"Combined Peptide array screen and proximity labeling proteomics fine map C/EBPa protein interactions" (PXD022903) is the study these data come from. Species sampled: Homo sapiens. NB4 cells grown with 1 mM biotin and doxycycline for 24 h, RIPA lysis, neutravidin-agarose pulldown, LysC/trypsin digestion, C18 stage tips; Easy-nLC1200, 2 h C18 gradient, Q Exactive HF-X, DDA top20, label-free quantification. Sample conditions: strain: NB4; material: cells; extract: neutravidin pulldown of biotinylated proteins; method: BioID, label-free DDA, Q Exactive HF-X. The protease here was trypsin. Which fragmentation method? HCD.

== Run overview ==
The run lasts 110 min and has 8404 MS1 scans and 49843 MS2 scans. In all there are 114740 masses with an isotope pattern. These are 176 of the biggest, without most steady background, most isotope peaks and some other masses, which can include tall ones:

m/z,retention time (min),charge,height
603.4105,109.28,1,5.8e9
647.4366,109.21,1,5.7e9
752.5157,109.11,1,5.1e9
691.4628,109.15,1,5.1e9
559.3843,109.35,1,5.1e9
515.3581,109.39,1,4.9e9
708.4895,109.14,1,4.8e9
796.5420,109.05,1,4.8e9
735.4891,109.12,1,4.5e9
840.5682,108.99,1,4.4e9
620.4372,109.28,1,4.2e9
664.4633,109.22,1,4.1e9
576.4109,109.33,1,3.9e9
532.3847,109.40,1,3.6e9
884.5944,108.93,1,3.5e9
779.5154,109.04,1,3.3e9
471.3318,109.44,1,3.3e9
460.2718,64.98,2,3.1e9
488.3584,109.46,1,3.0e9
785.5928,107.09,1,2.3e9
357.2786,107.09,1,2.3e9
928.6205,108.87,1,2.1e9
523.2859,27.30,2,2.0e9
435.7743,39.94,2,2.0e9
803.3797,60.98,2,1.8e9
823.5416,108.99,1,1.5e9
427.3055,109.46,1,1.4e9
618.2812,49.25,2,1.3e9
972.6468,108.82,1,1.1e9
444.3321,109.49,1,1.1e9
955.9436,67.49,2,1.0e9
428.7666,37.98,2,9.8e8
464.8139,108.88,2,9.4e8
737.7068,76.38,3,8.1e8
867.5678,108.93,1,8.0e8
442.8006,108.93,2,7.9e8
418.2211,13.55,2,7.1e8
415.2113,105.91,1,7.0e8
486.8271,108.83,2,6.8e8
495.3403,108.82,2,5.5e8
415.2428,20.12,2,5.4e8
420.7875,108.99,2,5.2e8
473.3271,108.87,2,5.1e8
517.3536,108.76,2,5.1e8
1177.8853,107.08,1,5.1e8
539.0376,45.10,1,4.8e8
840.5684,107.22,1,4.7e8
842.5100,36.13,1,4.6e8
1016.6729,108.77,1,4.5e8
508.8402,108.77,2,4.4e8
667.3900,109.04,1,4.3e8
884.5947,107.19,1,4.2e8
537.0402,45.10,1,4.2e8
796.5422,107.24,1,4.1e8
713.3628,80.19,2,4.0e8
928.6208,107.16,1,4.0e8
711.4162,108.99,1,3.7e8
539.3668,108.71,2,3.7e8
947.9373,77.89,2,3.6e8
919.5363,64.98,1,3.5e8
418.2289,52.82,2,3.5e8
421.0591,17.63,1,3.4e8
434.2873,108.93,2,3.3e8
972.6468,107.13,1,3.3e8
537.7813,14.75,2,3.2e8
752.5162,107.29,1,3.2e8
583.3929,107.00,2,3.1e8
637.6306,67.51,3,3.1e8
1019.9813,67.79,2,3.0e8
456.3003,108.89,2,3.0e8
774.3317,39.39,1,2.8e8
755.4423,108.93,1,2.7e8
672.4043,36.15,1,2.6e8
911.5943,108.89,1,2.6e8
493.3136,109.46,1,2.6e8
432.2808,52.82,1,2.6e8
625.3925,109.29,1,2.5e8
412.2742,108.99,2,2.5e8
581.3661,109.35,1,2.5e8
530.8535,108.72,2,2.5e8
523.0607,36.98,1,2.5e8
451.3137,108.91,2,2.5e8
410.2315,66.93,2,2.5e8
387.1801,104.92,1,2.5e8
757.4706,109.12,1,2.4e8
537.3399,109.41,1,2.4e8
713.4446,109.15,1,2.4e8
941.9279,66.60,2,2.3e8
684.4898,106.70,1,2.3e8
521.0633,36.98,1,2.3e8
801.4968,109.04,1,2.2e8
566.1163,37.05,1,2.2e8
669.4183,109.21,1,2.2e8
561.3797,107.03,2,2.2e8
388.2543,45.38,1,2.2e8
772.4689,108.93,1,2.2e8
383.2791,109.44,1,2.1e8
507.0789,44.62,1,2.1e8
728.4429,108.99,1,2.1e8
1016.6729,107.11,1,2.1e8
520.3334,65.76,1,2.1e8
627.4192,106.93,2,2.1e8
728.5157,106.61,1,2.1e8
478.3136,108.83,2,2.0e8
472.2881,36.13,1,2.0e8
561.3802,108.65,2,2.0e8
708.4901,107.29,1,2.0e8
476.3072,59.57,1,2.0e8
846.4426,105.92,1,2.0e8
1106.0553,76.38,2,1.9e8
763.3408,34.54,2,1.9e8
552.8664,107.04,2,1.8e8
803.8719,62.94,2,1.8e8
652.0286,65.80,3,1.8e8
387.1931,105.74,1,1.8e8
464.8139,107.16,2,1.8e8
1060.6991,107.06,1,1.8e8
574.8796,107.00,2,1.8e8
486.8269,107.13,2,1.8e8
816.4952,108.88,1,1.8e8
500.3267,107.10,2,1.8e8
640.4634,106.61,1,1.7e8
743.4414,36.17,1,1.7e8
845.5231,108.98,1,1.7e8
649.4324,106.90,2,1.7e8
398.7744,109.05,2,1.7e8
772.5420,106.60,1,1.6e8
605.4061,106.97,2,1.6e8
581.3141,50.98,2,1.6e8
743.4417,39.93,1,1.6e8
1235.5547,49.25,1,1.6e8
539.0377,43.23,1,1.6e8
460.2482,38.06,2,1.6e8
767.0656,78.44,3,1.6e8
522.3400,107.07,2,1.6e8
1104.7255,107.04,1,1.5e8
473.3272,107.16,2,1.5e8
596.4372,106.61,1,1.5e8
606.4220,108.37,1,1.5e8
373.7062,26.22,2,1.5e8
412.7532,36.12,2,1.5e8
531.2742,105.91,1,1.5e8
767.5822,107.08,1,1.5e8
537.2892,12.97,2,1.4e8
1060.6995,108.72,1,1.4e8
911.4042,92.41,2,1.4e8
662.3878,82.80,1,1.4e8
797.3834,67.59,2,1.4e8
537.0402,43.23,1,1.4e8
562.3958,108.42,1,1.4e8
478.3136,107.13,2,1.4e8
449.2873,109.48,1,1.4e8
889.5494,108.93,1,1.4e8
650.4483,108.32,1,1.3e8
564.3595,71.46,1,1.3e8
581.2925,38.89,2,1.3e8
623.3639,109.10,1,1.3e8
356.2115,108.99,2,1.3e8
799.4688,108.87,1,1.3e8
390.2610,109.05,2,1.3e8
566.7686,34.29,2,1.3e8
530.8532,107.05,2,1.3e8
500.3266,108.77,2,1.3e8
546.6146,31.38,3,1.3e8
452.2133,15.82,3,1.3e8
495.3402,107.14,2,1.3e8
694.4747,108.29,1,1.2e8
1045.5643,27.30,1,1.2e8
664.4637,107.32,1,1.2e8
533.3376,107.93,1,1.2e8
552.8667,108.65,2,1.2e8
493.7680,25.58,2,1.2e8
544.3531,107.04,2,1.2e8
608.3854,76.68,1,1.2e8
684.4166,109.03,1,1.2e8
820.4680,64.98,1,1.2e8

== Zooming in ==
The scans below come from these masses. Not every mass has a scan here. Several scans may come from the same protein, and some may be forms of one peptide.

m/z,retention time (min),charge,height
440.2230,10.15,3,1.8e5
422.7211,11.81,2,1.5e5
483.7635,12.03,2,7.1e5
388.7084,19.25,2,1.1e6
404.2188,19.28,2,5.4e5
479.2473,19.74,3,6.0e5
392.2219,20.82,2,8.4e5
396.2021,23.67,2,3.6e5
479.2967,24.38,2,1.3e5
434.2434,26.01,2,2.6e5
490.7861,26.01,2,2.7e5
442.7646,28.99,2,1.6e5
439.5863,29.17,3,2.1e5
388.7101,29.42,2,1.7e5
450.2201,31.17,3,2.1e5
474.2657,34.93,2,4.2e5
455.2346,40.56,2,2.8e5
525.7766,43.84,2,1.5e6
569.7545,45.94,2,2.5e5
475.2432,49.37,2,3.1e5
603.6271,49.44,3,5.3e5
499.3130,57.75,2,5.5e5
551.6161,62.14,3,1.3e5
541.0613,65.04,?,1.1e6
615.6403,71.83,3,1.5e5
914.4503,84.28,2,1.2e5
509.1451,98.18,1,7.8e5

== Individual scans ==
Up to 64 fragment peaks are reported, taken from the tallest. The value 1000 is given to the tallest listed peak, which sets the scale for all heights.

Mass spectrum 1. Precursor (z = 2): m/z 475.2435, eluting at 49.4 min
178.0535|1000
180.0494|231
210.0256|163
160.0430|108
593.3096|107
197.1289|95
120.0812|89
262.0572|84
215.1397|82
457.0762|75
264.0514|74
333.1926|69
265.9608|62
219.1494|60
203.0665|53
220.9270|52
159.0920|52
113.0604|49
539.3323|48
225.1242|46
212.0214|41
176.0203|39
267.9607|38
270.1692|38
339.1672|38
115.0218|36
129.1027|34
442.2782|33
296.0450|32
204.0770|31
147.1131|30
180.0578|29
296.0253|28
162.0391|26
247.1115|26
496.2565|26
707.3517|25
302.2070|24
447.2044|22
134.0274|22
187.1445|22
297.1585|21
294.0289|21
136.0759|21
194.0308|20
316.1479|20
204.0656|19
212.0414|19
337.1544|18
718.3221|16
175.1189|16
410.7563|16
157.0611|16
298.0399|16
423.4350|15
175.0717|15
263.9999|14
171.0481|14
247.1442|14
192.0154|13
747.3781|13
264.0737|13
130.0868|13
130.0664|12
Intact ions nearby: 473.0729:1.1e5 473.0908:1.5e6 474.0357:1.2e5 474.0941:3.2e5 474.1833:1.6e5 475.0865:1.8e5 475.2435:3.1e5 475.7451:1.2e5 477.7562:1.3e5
Leading candidate: ELNPYWK
Estimated probability: 90%
Fragment annotation:
ion	m/z
y1 +K	147.1131
y2 +W	333.1926
y3 +Y	496.2565
y4 +P	593.3096
y4²⁺	297.1585
y5 +N	707.3517
y1-H2O	129.1027
y1-NH3	130.0868
b2-H2O	225.1242
b3-H2O	339.1672
a2	215.1397
immonium Y	136.0759
immonium W	159.0920

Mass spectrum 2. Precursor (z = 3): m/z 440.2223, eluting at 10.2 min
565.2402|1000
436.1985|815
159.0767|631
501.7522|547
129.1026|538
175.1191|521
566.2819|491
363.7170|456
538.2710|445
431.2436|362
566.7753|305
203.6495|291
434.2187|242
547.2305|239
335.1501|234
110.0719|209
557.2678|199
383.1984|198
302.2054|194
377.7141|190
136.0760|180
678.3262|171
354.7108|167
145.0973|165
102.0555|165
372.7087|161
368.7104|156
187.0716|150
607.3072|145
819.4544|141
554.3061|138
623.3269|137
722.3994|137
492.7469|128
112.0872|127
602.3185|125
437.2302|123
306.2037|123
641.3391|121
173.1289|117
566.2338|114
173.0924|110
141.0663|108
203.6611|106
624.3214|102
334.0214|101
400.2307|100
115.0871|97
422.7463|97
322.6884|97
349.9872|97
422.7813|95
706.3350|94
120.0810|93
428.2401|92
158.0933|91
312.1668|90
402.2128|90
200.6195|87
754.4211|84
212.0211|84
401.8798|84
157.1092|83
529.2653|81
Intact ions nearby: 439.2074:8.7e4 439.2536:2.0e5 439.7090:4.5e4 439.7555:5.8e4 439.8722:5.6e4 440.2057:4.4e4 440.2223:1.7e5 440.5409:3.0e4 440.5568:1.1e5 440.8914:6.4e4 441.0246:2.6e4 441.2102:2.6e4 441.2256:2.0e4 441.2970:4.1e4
Leading candidate: DKRPGSLETC[Carbamidomethyl]R
Estimated probability: 99%
Fragment annotation:
ion	m/z
y1 +R	175.1191
y2 +C[Carbamidomethyl]	335.1501
y3 +T	436.1985
y4 +E	565.2402
y5 +L	678.3262
y9²⁺	538.2710
y10²⁺ +K	602.3185
y10³⁺	401.8798
b3 +DKR	400.2307
b3²⁺	200.6195
b5 +PG	554.3061
b6 +S	641.3391
b7 +L	754.4211
b7²⁺	377.7141
y1-H2O	157.1092
y1-NH3	158.0933
y4-H2O	547.2305
y9-H2O²⁺	529.2653
b6-H2O	623.3269
b6-H2O²⁺	312.1668
b7-H2O²⁺	368.7104
precursor-H2O³⁺	434.2187
immonium E	102.0555
immonium R-NH3	112.0872
y10³⁺ 13C	402.2128

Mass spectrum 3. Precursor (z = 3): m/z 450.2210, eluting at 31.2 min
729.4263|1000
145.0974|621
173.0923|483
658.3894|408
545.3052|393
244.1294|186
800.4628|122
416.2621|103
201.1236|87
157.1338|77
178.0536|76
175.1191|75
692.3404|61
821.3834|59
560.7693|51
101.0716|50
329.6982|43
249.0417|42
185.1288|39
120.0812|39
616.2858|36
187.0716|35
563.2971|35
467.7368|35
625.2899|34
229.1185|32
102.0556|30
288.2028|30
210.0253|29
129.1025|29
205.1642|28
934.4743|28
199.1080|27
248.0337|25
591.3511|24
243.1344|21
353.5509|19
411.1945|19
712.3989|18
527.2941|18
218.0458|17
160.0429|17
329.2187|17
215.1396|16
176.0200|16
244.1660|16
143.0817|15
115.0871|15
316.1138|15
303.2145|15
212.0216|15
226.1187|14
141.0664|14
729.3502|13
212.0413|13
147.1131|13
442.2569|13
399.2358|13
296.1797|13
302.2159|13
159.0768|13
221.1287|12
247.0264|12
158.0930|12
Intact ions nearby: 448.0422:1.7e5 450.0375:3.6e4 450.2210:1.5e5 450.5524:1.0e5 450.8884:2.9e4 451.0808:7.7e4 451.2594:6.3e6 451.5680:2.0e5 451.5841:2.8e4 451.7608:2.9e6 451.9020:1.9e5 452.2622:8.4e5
Leading candidate: VEGELEEMERK
Estimated probability: 90%
Fragment annotation:
ion	m/z
y1 +K	147.1131
y2 +R	303.2145
y4 +ME	563.2971
y5 +E	692.3404
y6 +E	821.3834
y6²⁺	411.1945
y7 +L	934.4743
y7²⁺	467.7368
y9²⁺ +GE	560.7693
y10²⁺ +E	625.2899
b2 +VE	229.1185
y1-H2O	129.1025
y10-H2O²⁺	616.2858
a2	201.1236
immonium E	102.0556

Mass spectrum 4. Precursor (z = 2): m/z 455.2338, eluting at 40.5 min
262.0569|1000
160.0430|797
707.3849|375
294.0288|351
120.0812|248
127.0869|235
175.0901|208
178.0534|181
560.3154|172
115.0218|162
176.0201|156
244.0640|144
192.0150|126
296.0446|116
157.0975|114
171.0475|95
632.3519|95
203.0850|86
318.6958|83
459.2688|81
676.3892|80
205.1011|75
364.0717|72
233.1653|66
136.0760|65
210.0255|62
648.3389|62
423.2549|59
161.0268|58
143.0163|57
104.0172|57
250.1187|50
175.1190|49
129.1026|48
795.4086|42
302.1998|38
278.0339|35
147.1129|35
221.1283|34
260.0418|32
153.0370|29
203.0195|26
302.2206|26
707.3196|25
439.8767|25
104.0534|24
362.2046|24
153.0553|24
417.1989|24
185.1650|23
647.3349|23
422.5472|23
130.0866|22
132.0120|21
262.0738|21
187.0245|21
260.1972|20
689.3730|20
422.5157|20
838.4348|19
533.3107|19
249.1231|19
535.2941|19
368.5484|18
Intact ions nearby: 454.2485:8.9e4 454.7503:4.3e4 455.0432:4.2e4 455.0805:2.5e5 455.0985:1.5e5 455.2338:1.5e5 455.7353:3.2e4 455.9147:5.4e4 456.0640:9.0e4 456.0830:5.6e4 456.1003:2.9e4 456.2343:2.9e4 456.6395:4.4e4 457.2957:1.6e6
Leading candidate: AMFTNGLR
Estimated probability: 99%
Fragment annotation:
ion	m/z
y1 +R	175.1190
y4 +NGL	459.2688
y5 +T	560.3154
y6 +F	707.3849
b2 +AM	203.0850
y6-H2O	689.3730
a2	175.0901
immonium M	104.0534
immonium F	120.0812

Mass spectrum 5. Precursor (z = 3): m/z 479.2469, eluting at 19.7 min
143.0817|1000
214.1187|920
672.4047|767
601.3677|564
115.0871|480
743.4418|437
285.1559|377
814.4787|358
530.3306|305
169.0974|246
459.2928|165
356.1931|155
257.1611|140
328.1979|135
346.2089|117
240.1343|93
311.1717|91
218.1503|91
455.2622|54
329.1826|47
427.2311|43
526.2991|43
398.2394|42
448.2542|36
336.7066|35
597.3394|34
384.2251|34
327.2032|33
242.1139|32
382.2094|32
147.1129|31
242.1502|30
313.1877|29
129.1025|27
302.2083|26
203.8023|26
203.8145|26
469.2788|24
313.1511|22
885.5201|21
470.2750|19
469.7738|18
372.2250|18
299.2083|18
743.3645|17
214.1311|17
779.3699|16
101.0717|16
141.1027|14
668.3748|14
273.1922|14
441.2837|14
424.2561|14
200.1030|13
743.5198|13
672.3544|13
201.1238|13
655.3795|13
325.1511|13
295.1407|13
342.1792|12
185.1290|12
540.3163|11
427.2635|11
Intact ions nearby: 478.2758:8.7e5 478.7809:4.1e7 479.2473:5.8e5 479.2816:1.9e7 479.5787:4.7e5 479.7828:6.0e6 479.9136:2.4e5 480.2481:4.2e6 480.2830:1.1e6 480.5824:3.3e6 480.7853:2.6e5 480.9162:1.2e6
Leading candidate: AAAAAAAKM[Oxidation]DGKESK
Estimated probability: 85%
Fragment annotation:
ion	m/z
y1 +K	147.1129
b2 +AA	143.0817
b3 +A	214.1187
b4 +A	285.1559
b5 +A	356.1931
b6 +A	427.2311
y1-H2O	129.1025
a2	115.0871
a4	257.1611
a5	328.1979

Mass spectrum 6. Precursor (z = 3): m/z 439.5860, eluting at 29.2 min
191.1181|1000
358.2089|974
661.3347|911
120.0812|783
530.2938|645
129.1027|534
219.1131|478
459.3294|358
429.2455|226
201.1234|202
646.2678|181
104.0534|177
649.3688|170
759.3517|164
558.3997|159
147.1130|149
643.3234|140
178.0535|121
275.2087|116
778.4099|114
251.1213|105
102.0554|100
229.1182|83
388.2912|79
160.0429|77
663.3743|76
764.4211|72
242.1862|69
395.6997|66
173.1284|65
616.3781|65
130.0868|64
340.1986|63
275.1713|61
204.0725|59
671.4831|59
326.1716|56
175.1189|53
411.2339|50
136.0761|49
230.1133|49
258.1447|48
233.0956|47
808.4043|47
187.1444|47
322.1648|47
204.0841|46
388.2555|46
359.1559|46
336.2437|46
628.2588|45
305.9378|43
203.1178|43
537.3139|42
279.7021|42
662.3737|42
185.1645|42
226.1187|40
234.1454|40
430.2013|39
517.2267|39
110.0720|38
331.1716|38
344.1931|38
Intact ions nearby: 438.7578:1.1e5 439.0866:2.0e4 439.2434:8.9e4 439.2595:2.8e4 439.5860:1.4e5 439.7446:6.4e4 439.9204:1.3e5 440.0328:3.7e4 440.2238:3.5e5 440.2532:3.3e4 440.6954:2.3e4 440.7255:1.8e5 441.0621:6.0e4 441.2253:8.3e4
Leading candidate: DKDTGELVALKK
Estimated probability: 99%
Fragment annotation:
ion	m/z
y1 +K	147.1130
y2 +K	275.2087
y3 +L	388.2912
y4 +A	459.3294
y5 +V	558.3997
y5²⁺	279.7021
y6 +L	671.4831
y6²⁺	336.2437
y10²⁺	537.3139
b3 +DKD	359.1559
b5 +TG	517.2267
b6 +E	646.2678
b7 +L	759.3517
y1-H2O	129.1027
y1-NH3	130.0868
b2-H2O	226.1187
b6-H2O	628.2588
immonium E	102.0554
Likely interfering peptide: AFMTAPGGK (2+, m/z 440.22): b2 219.1131, y4 358.2089, y5 429.2455, y6 530.2938, y7 661.3347, y8 808.4043

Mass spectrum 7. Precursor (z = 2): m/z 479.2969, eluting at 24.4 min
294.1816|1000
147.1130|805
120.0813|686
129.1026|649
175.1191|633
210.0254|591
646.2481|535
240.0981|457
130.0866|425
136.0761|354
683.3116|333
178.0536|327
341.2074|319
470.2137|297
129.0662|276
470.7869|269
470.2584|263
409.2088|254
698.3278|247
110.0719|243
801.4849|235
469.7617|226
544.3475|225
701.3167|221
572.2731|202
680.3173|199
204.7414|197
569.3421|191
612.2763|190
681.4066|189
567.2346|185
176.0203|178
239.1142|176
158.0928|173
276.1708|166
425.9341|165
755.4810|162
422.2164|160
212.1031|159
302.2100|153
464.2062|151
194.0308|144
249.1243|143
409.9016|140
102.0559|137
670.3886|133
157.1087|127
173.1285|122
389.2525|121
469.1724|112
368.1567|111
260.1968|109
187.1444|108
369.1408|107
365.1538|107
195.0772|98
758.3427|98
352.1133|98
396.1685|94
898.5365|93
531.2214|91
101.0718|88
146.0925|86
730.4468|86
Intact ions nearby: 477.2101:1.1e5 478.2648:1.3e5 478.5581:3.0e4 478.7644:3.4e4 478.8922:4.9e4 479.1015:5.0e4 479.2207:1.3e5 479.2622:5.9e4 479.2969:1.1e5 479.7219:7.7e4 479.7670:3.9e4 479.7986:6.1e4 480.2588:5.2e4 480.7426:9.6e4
Leading candidate: RAVLETIR
Estimated probability: 90%
Fragment annotation:
ion	m/z
y1 +R	175.1191
y3 +TI	389.2525
y6 +VLE	730.4468
y7 +A	801.4849
b5	569.3421
b6 +T	670.3886
y1-H2O	157.1087
y1-NH3	158.0928
b5-H2O²⁺	276.1708
precursor-NH3²⁺	470.7869
immonium E	102.0559

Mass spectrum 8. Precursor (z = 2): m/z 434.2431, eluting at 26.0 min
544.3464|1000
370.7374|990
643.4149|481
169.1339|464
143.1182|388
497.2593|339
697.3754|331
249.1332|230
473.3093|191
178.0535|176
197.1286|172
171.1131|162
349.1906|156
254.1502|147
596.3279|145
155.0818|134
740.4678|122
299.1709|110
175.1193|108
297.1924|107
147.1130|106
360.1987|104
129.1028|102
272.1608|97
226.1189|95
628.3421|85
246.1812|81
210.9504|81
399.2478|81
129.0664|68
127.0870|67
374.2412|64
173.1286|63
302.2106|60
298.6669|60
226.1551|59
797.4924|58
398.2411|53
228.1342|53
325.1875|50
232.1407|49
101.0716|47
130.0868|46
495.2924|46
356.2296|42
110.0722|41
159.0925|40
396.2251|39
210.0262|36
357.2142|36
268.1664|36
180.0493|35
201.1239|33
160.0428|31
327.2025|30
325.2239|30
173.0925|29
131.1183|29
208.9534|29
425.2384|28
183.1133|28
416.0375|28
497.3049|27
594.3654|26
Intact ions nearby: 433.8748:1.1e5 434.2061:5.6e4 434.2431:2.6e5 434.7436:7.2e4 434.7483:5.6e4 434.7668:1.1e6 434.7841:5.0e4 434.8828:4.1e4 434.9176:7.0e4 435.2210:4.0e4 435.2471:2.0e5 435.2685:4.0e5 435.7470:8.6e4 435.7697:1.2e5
Leading candidate: GITVHQGR
Estimated probability: 99%
Fragment annotation:
ion	m/z
y1 +R	175.1193
y2 +G	232.1407
y3 +Q	360.1987
y4 +H	497.2593
y4²⁺	249.1332
y5 +V	596.3279
y5²⁺	298.6669
y6 +T	697.3754
y6²⁺	349.1906
b2 +GI	171.1131
b3 +T	272.1608
b3-H2O	254.1502
a2	143.1182
precursor-H2O²⁺	425.2384
immonium Q	101.0716
immonium H	110.0722

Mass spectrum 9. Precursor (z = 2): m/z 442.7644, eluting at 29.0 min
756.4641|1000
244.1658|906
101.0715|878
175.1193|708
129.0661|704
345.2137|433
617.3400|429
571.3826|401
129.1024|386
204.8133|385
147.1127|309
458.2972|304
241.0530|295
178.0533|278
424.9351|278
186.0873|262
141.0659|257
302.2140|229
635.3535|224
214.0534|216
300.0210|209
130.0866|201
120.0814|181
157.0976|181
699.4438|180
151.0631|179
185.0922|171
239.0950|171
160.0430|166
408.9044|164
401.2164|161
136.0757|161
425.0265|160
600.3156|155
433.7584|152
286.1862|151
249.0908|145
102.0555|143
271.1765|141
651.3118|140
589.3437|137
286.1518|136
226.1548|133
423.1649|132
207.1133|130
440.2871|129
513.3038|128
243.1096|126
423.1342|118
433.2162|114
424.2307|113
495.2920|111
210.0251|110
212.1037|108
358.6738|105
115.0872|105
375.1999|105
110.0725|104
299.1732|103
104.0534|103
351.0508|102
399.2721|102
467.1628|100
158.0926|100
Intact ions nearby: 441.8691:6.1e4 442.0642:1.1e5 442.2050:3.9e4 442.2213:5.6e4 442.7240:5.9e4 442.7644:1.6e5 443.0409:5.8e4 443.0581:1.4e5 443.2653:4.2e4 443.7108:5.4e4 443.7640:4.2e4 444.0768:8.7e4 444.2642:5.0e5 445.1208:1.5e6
Leading candidate: GAGGALLTPK
Estimated probability: 99%
Fragment annotation:
ion	m/z
y1 +K	147.1127
y2 +P	244.1658
y3 +T	345.2137
y4 +L	458.2972
y5 +L	571.3826
y7 +GA	699.4438
y8 +G	756.4641
b2 +GA	129.0661
b3 +G	186.0873
b4 +G	243.1096
y1-H2O	129.1024
y1-NH3	130.0866
y2-H2O	226.1548
y4-H2O	440.2871
a2	101.0715
a3	158.0926
precursor-H2O²⁺	433.7584
internal-GGAL	299.1732

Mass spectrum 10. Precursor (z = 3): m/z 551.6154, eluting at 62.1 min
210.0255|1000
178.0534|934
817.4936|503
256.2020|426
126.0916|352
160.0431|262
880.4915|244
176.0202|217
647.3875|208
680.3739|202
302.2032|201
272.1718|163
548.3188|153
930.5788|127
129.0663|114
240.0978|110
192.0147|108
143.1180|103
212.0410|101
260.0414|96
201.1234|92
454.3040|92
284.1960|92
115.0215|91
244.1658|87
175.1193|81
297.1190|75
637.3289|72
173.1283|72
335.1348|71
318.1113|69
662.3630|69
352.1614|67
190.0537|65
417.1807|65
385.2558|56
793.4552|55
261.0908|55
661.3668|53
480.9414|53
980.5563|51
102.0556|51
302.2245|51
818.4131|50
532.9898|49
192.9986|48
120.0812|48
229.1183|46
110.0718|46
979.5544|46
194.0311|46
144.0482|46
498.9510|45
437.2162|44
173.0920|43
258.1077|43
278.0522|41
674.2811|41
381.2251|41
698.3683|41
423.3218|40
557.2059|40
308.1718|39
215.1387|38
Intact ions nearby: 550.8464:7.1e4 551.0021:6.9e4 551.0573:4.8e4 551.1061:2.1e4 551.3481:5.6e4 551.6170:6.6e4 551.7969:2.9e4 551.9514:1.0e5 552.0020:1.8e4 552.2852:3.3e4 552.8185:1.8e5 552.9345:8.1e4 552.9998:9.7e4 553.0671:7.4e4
Leading candidate: EQGMEVVSIEGIHPK
Estimated probability: 90%
Fragment annotation:
ion	m/z
y2 +PK	244.1658
y3 +H	381.2251
y6 +EGI	680.3739
y7 +I	793.4552
y8 +S	880.4915
y9 +V	979.5544
y13²⁺	698.3683
b2 +EQ	258.1077
b6	674.2811
y6-H2O	662.3630
b2-H2O	240.0978
b3-H2O	297.1190
b5-H2O	557.2059
a1	102.0556
immonium H	110.0718
y9 13C	980.5563

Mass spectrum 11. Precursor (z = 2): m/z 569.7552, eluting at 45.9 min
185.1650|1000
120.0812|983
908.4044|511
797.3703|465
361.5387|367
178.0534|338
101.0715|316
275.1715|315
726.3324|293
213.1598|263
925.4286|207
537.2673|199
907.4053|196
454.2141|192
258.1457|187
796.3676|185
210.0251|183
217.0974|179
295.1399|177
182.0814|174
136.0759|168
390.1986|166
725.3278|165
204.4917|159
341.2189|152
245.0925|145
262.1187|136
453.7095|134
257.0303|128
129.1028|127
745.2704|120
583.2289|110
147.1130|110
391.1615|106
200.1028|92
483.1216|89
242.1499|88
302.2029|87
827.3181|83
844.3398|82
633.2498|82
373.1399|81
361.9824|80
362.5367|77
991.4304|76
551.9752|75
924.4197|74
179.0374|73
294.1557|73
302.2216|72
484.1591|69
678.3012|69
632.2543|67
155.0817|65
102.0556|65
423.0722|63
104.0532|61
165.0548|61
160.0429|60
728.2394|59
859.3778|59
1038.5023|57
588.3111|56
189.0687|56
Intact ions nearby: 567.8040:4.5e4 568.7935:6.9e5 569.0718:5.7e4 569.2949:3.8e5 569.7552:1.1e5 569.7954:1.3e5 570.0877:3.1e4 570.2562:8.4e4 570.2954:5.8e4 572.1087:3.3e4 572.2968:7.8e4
Leading candidate: FNEC[Carbamidomethyl]GHVLY
Estimated probability: 95%
Fragment annotation:
ion	m/z
y1 +Y	182.0814
y5	588.3111
y8 +NEC[Carbamidomethyl]	991.4304
b2 +FN	262.1187
b3 +E	391.1615
b6 +C[Carbamidomethyl]GH	745.2704
b6²⁺	373.1399
b7 +V	844.3398
y7-H2O	859.3778
b2-NH3	245.0925
b6-NH3	728.2394
b7-NH3	827.3181
internal-GHV	294.1557
internal-EC[Carbamidomethyl]GH	484.1591
immonium E	102.0556
immonium F	120.0812
immonium Y	136.0759

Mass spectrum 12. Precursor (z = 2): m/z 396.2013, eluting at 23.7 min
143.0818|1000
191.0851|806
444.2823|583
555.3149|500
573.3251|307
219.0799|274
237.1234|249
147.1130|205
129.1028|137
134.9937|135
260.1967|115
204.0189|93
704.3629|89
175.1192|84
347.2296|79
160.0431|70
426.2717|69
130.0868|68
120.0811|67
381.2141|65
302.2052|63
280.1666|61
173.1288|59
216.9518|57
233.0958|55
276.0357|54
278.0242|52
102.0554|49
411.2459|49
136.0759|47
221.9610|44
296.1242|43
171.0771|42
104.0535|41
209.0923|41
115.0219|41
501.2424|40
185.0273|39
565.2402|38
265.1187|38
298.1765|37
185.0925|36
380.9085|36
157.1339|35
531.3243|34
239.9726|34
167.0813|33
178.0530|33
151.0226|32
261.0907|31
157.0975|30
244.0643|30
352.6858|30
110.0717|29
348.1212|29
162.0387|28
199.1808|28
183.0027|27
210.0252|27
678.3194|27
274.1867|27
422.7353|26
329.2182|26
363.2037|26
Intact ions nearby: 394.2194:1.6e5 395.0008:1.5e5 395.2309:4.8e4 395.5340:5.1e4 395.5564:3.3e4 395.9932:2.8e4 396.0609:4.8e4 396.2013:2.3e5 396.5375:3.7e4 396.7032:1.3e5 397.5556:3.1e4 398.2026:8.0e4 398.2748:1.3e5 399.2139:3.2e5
Leading candidate: SMEPSLK
Estimated probability: 99%
Fragment annotation:
ion	m/z
y1 +K	147.1130
y2 +L	260.1967
y3 +S	347.2296
y4 +P	444.2823
y5 +E	573.3251
y6 +M	704.3629
y6²⁺	352.6858
b2 +SM	219.0799
b3 +E	348.1212
y1-H2O	129.1028
y1-NH3	130.0868
y3-H2O	329.2182
y4-H2O	426.2717
y5-H2O	555.3149
a2	191.0851
internal-PS-CO	157.0975
internal-PS-H2O	167.0813
internal-PS	185.0925
internal-ME-CO	233.0958
internal-ME	261.0907
internal-PSL-H2O	280.1666
internal-PSL	298.1765
immonium E	102.0554
immonium M	104.0535

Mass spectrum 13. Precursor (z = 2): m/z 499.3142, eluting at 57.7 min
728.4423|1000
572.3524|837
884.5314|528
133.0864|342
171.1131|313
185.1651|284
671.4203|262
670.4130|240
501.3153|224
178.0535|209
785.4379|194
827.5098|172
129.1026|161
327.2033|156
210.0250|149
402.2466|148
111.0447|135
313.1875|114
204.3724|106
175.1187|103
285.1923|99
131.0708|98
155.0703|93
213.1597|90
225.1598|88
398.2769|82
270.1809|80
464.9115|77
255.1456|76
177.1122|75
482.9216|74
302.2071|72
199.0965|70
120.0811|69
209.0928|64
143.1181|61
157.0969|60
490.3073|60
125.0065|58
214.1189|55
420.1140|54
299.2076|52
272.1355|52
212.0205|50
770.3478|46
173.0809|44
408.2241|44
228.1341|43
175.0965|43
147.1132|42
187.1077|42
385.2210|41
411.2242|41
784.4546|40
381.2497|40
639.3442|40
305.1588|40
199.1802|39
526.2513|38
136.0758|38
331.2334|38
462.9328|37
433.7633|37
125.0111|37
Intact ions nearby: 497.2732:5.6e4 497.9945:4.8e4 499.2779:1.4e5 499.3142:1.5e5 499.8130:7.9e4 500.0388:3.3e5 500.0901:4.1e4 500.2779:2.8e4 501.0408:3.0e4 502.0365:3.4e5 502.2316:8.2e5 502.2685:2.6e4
Leading candidate: IGVGVAVLNR
Estimated probability: 99%
Fragment annotation:
ion	m/z
y1 +R	175.1187
y3 +LN	402.2466
y4 +V	501.3153
y5 +A	572.3524
y6 +V	671.4203
y7 +G	728.4423
y8 +V	827.5098
y9 +G	884.5314
b2 +IG	171.1131
b3 +V	270.1809
b4 +G	327.2033
y2-NH3	272.1355
y3-NH3	385.2210
a2	143.1181
a4	299.2076
precursor-H2O²⁺	490.3073
internal-GV-CO	129.1026
internal-GV	157.0969
internal-VL-CO	185.1651
internal-VL	213.1597
internal-GVG	214.1189
internal-LN	228.1341
internal-GVGV	313.1875

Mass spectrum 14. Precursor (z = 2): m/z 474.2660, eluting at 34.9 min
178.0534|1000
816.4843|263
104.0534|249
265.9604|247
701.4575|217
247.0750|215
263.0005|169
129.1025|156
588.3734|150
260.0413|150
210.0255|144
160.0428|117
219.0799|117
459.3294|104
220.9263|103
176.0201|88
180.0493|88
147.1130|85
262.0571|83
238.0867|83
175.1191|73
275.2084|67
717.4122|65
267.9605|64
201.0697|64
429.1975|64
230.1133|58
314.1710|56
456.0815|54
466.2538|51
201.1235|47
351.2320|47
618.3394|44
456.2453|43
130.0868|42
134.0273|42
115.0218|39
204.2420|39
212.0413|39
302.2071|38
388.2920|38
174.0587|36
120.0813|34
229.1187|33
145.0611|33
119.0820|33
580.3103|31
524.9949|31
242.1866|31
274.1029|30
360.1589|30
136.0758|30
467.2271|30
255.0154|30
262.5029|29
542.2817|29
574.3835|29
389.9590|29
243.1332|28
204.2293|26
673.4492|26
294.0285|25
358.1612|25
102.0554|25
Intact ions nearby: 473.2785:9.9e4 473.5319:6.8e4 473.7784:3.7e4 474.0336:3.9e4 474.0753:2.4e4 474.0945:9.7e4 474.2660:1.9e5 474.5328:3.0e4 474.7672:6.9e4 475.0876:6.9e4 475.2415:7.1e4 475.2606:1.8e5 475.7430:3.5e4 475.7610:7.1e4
Leading candidate: MDIEALKK
Estimated probability: 99%
Fragment annotation:
ion	m/z
y1 +K	147.1130
y2 +K	275.2084
y3 +L	388.2920
y4 +A	459.3294
y5 +E	588.3734
y6 +I	701.4575
y6²⁺	351.2320
y7 +D	816.4843
b2 +MD	247.0750
b3 +I	360.1589
y1-H2O	129.1025
y1-NH3	130.0868
a2	219.0799
internal-IEA	314.1710
internal-DIE	358.1612
internal-DIEA	429.1975
immonium E	102.0554
immonium M	104.0534

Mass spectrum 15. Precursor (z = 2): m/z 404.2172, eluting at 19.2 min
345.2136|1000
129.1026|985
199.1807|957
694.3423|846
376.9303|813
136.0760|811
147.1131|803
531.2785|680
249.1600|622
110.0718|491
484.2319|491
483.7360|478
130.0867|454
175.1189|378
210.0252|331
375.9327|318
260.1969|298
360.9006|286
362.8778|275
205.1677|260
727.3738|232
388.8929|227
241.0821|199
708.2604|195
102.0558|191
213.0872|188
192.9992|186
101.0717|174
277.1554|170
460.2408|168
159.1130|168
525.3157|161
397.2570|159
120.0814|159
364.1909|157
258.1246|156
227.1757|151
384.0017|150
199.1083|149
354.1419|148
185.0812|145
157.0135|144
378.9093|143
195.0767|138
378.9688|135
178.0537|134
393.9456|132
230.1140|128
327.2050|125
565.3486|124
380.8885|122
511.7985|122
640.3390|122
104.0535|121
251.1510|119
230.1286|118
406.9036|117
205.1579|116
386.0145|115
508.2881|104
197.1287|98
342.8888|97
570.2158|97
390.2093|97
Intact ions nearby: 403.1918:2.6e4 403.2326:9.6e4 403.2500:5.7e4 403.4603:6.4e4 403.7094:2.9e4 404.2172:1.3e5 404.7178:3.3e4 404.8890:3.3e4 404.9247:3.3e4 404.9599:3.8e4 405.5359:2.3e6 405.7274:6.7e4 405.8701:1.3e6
Leading candidate: IYADPTK
Estimated probability: 99%
Fragment annotation:
ion	m/z
y1 +K	147.1131
y3 +PT	345.2136
y4 +D	460.2408
y5 +A	531.2785
y6 +Y	694.3423
b2 +IY	277.1554
y1-H2O	129.1026
y1-NH3	130.0867
y3-H2O	327.2050
a2	249.1600
immonium Y	136.0760

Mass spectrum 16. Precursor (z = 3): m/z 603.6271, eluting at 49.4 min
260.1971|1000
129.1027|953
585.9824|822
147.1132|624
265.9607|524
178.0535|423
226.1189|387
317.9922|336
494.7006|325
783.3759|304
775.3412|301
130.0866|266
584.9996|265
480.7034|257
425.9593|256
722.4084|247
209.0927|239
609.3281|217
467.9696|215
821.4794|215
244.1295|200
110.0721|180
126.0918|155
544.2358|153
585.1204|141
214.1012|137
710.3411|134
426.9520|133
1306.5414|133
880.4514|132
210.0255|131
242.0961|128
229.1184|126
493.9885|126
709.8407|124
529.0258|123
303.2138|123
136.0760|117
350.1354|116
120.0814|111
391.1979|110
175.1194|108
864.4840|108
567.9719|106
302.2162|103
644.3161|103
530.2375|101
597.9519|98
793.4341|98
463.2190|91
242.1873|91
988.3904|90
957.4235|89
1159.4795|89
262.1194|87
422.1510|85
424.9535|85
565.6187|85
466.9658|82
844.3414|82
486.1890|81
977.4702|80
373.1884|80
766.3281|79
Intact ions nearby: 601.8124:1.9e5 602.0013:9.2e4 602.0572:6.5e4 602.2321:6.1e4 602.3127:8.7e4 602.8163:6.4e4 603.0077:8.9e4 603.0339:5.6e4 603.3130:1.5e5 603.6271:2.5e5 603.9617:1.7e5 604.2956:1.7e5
Leading candidate: DKFNEC[Carbamidomethyl]GHVLYADIK
Estimated probability: 99%
Fragment annotation:
ion	m/z
y1 +K	147.1132
y2 +I	260.1971
y5 +YAD	609.3281
y6 +L	722.4084
y7 +V	821.4794
y12²⁺	709.8407
y13²⁺ +F	783.3759
b2 +DK	244.1295
b3 +F	391.1979
b8	988.3904
b8²⁺	494.7006
b9²⁺ +V	544.2358
b13²⁺	775.3412
y1-H2O	129.1027
y1-NH3	130.0866
y2-H2O	242.1873
b2-H2O	226.1189
b3-H2O	373.1884
b8-NH3²⁺	486.1890
precursor-NH3³⁺	597.9519
internal-DI	229.1184
internal-FN	262.1194
internal-YAD	350.1354
internal-LYAD	463.2190
immonium H	110.0721
immonium F	120.0814
immonium Y	136.0760
y12²⁺ 13C	710.3411

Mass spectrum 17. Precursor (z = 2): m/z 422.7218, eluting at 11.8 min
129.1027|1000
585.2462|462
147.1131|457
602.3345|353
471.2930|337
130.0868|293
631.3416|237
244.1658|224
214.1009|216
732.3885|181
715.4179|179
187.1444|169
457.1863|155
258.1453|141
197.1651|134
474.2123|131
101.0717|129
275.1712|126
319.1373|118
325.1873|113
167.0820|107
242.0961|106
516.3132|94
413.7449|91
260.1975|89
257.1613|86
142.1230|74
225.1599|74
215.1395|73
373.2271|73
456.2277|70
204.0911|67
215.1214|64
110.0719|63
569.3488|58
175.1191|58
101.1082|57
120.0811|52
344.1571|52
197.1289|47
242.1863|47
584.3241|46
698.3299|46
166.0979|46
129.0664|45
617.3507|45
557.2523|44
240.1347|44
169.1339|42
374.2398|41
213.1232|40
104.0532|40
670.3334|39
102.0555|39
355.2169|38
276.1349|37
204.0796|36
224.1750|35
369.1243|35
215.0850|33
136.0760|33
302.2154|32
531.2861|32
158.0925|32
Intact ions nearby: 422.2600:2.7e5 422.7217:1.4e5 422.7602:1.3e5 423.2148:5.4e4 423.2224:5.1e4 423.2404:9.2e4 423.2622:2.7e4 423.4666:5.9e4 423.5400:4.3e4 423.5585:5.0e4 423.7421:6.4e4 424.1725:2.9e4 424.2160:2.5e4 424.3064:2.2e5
Leading candidate: QMS[Dehydrated]GAQIK
Estimated probability: 85%
Fragment annotation:
ion	m/z
y1 +K	147.1131
y2 +I	260.1975
y5 +GAQ	516.3132
b5	457.1863
b6 +Q	585.2462
b7 +I	698.3299
y1-H2O	129.1027
y1-NH3	130.0868
y2-H2O	242.1863
b2-H2O	242.0961
b4-NH3	369.1243
a1	101.0717
a6	557.2523
a7	670.3334
immonium K	101.1082
immonium M	104.0532

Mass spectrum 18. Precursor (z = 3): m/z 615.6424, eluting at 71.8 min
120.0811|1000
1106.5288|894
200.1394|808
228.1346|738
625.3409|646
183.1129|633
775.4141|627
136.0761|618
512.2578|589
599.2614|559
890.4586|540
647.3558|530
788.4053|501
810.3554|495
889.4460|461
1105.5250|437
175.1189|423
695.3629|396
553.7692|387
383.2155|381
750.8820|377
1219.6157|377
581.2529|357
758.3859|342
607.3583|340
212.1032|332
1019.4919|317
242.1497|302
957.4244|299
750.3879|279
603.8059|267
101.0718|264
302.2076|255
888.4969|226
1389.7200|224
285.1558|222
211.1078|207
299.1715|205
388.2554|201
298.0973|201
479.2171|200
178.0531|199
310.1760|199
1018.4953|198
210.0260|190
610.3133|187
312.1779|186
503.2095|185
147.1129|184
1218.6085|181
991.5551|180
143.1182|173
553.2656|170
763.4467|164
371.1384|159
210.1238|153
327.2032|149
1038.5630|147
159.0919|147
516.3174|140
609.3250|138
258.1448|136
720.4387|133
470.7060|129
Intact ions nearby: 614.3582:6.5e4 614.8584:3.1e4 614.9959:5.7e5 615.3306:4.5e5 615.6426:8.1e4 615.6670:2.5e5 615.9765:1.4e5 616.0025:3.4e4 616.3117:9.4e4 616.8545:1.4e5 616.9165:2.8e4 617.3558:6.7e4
Leading candidate: C[Carbamidomethyl]HSLTPNFLQMQLQK
Estimated probability: 99%
Fragment annotation:
ion	m/z
y1 +K	147.1129
y3 +LQ	388.2554
y4 +Q	516.3174
y5 +M	647.3558
y6 +Q	775.4141
y7 +L	888.4969
b2 +C[Carbamidomethyl]H	298.0973
b5 +SLT	599.2614
b7 +PN	810.3554
b8 +F	957.4244
b8²⁺	479.2171
y2-NH3	258.1448
y6-NH3	758.3859
b5-H2O	581.2529
b8-NH3²⁺	470.7060
immonium Q	101.0718
immonium F	120.0811
Likely interfering peptide: QVVQGLLSETYLEAHR (3+, m/z 615.00): y1 175.1189, b2 228.1346, y2 312.1779, b3 327.2032, y3 383.2155, y4 512.2578, y5 625.3409, y6 788.4053, y8 1018.4953, y9 1105.5250, y10 1218.6085

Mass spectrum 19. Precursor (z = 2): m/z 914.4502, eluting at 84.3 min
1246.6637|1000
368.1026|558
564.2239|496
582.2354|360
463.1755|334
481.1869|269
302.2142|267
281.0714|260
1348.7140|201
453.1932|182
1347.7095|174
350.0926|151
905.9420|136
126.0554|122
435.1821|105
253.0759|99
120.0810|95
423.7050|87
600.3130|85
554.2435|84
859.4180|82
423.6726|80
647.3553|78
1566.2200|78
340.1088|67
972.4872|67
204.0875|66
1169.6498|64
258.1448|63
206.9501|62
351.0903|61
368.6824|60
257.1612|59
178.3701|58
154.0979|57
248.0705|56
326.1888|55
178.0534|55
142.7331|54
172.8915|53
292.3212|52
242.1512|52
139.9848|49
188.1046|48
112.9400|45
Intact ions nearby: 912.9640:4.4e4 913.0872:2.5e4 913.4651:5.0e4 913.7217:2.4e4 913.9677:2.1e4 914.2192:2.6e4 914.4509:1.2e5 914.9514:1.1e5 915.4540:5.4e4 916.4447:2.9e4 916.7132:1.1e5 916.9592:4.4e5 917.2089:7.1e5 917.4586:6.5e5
Leading candidate: C[Pyro-carbamidomethyl]HSLTPNFLQMQLQK
Estimated probability: 40%
Fragment annotation:
ion	m/z
y5	647.3553
y10	1246.6637
y11 +T	1347.7095
b2 +C[Pyro-carbamidomethyl]H	281.0714
b3 +S	368.1026
b4 +L	481.1869
b5 +T	582.2354
y2-H2O	257.1612
y2-NH3	258.1448
b3-H2O	350.0926
b4-H2O	463.1755
b5-H2O	564.2239
a2	253.0759
a3	340.1088
a4	453.1932
a5	554.2435
precursor-NH3²⁺	905.9420
internal-LQ	242.1512
internal-PNFLQ	600.3130
immonium F	120.0810
y11 13C	1348.7140

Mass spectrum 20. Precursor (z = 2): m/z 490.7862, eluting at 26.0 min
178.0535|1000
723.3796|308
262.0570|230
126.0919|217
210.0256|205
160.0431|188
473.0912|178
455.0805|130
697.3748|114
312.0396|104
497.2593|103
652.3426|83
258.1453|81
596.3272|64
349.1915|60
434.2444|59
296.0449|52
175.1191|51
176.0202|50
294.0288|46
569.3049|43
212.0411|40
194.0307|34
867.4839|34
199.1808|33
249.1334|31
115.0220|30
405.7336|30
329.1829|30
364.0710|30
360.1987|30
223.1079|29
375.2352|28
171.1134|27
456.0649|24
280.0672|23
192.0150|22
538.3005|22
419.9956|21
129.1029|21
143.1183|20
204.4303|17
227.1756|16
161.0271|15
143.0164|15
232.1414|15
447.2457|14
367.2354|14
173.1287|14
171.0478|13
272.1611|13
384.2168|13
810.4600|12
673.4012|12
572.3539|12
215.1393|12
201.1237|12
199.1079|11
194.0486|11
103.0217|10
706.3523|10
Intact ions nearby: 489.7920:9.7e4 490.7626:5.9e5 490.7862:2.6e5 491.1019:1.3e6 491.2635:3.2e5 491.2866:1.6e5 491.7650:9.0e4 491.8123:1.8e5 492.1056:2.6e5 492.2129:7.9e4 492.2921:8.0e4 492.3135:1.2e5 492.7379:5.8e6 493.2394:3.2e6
Against scan 8, the neutral mass is about 113.09 Da heavier. The two peak together, so the shorter may have broken off the longer in the ion source. Recurring here: that scan's y1, y2, y3, y4, y4²⁺, y5, y6 and y6²⁺.
Leading candidate: LGITVHQGR
Estimated probability: 99%
Fragment annotation:
ion	m/z
y1 +R	175.1191
y2 +G	232.1414
y3 +Q	360.1987
y4 +H	497.2593
y4²⁺	249.1334
y5 +V	596.3272
y6 +T	697.3748
y6²⁺	349.1915
y7 +I	810.4600
y7²⁺	405.7336
y8 +G	867.4839
y8²⁺	434.2444
b2 +LG	171.1134
b4-H2O	367.2354
a2	143.1183

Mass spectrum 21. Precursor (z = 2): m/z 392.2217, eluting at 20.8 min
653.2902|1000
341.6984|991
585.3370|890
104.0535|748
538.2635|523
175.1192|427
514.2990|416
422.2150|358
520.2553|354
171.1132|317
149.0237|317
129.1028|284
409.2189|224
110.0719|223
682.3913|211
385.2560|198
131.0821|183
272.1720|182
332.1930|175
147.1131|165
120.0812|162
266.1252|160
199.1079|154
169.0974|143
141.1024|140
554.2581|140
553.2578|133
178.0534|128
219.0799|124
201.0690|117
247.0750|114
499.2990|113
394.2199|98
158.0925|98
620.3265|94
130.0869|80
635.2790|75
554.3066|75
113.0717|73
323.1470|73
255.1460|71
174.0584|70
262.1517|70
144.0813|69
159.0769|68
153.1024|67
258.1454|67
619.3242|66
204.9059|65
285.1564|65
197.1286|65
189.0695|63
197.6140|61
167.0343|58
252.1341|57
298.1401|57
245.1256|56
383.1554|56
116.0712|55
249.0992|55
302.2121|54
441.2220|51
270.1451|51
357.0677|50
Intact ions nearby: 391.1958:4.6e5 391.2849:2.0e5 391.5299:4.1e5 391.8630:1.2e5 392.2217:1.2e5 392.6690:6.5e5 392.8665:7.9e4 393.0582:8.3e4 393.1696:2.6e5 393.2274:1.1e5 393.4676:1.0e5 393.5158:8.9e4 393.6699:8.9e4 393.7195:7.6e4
Leading candidate: TPAEIPR
Estimated probability: 99%
Fragment annotation:
ion	m/z
y1 +R	175.1192
y2 +P	272.1720
y3 +I	385.2560
y4 +E	514.2990
y5 +A	585.3370
y6 +P	682.3913
y6²⁺	341.6984
b2 +TP	199.1079
b3 +A	270.1451
y1-NH3	158.0925
y2-NH3	255.1460
b3-H2O	252.1341
a2	171.1132
internal-PAE	298.1401

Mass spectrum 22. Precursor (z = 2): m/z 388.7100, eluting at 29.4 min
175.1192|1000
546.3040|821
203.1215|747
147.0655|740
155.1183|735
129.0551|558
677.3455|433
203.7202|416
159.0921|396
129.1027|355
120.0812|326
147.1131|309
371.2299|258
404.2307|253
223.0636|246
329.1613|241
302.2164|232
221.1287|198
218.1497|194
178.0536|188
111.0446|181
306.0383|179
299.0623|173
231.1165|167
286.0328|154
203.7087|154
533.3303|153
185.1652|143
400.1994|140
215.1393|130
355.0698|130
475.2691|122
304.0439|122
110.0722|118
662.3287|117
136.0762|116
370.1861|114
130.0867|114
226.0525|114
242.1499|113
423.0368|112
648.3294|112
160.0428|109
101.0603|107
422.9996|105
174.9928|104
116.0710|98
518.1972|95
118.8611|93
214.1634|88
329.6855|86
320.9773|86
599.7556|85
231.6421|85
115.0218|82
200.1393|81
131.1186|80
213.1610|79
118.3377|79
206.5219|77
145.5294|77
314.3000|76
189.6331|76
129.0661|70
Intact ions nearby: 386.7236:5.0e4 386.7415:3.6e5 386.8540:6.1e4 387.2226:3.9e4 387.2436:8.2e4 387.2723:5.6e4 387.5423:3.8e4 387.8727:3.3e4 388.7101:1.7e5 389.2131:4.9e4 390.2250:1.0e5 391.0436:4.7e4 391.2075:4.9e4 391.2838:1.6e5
Leading candidate: VMAAWAK
Estimated probability: 99%
Fragment annotation:
ion	m/z
y1 +K	147.1131
y2 +A	218.1497
y3 +W	404.2307
y4 +A	475.2691
y5 +A	546.3040
y6 +M	677.3455
b2 +VM	231.1165
y1-H2O	129.1027
y1-NH3	130.0867
y2-H2O	200.1393
a2	203.1215
internal-AAW	329.1613
internal-AAWA	400.1994
immonium W	159.0921

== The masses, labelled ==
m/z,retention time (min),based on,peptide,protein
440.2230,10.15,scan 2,DKRPGSLETC[Carbamidomethyl]R,CWF19L2
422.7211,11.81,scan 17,QMS[Dehydrated]GAQIK,PCBP1 (or a close relative)
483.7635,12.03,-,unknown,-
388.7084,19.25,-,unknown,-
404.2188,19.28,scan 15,IYADPTK,GTF3C5
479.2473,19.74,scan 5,AAAAAAAKM[Oxidation]DGKESK,CDK12
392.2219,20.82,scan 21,TPAEIPR,ATP5MG (or a close relative)
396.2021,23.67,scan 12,SMEPSLK,NCKAP1L
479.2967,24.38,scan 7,RAVLETIR,RRP12
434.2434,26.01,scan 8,GITVHQGR,KEAP1
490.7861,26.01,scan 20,LGITVHQGR,KEAP1
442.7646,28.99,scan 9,GAGGALLTPK,ZNF687
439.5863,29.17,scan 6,DKDTGELVALKK,CDK12
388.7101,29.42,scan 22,VMAAWAK,CCDC71
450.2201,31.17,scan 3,VEGELEEMERK,MYH10
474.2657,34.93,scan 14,MDIEALKK,RPL10A
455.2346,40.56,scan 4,AMFTNGLR,KEAP1
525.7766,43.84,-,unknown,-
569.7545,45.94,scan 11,FNEC[Carbamidomethyl]GHVLY,HNRNPM
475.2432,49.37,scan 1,ELNPYWK,CWF19L2
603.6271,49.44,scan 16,DKFNEC[Carbamidomethyl]GHVLYADIK,HNRNPM
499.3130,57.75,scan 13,IGVGVAVLNR,KEAP1
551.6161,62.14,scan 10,EQGMEVVSIEGIHPK,KEAP1
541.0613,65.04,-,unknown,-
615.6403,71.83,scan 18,C[Carbamidomethyl]HSLTPNFLQMQLQK,KEAP1
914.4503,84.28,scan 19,C[Pyro-carbamidomethyl]HSLTPNFLQMQLQK (only a guess),"KEAP1, if the peptide is right"
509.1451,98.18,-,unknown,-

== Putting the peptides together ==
- Scans 1 and 2: 2 peptides of CWF19-like protein 2 (CWF19L2, Q2TBE0). These scans cover residues 197-203 and 338-348 of its 894 residues.
- Scans 4, 8, 10, 13, 18 and 20: 6 peptides of Kelch-like ECH-associated protein 1 (KEAP1, Q14145). These scans cover residues 109-131, 273-287, 461-470 and 557-565 of its 624 residues. Scan 19 may belong here too.
- Scans 5 and 6: 2 peptides of Cyclin-dependent kinase 12 (CDK12, Q9NYV4). These scans cover residues 407-421 and 746-757 of its 1490 residues.
- Scans 11 and 16: 2 peptides of Heterogeneous nuclear ribonucleoprotein M (HNRNPM, P52272). These scans cover residues 671-685 of its 730 residues.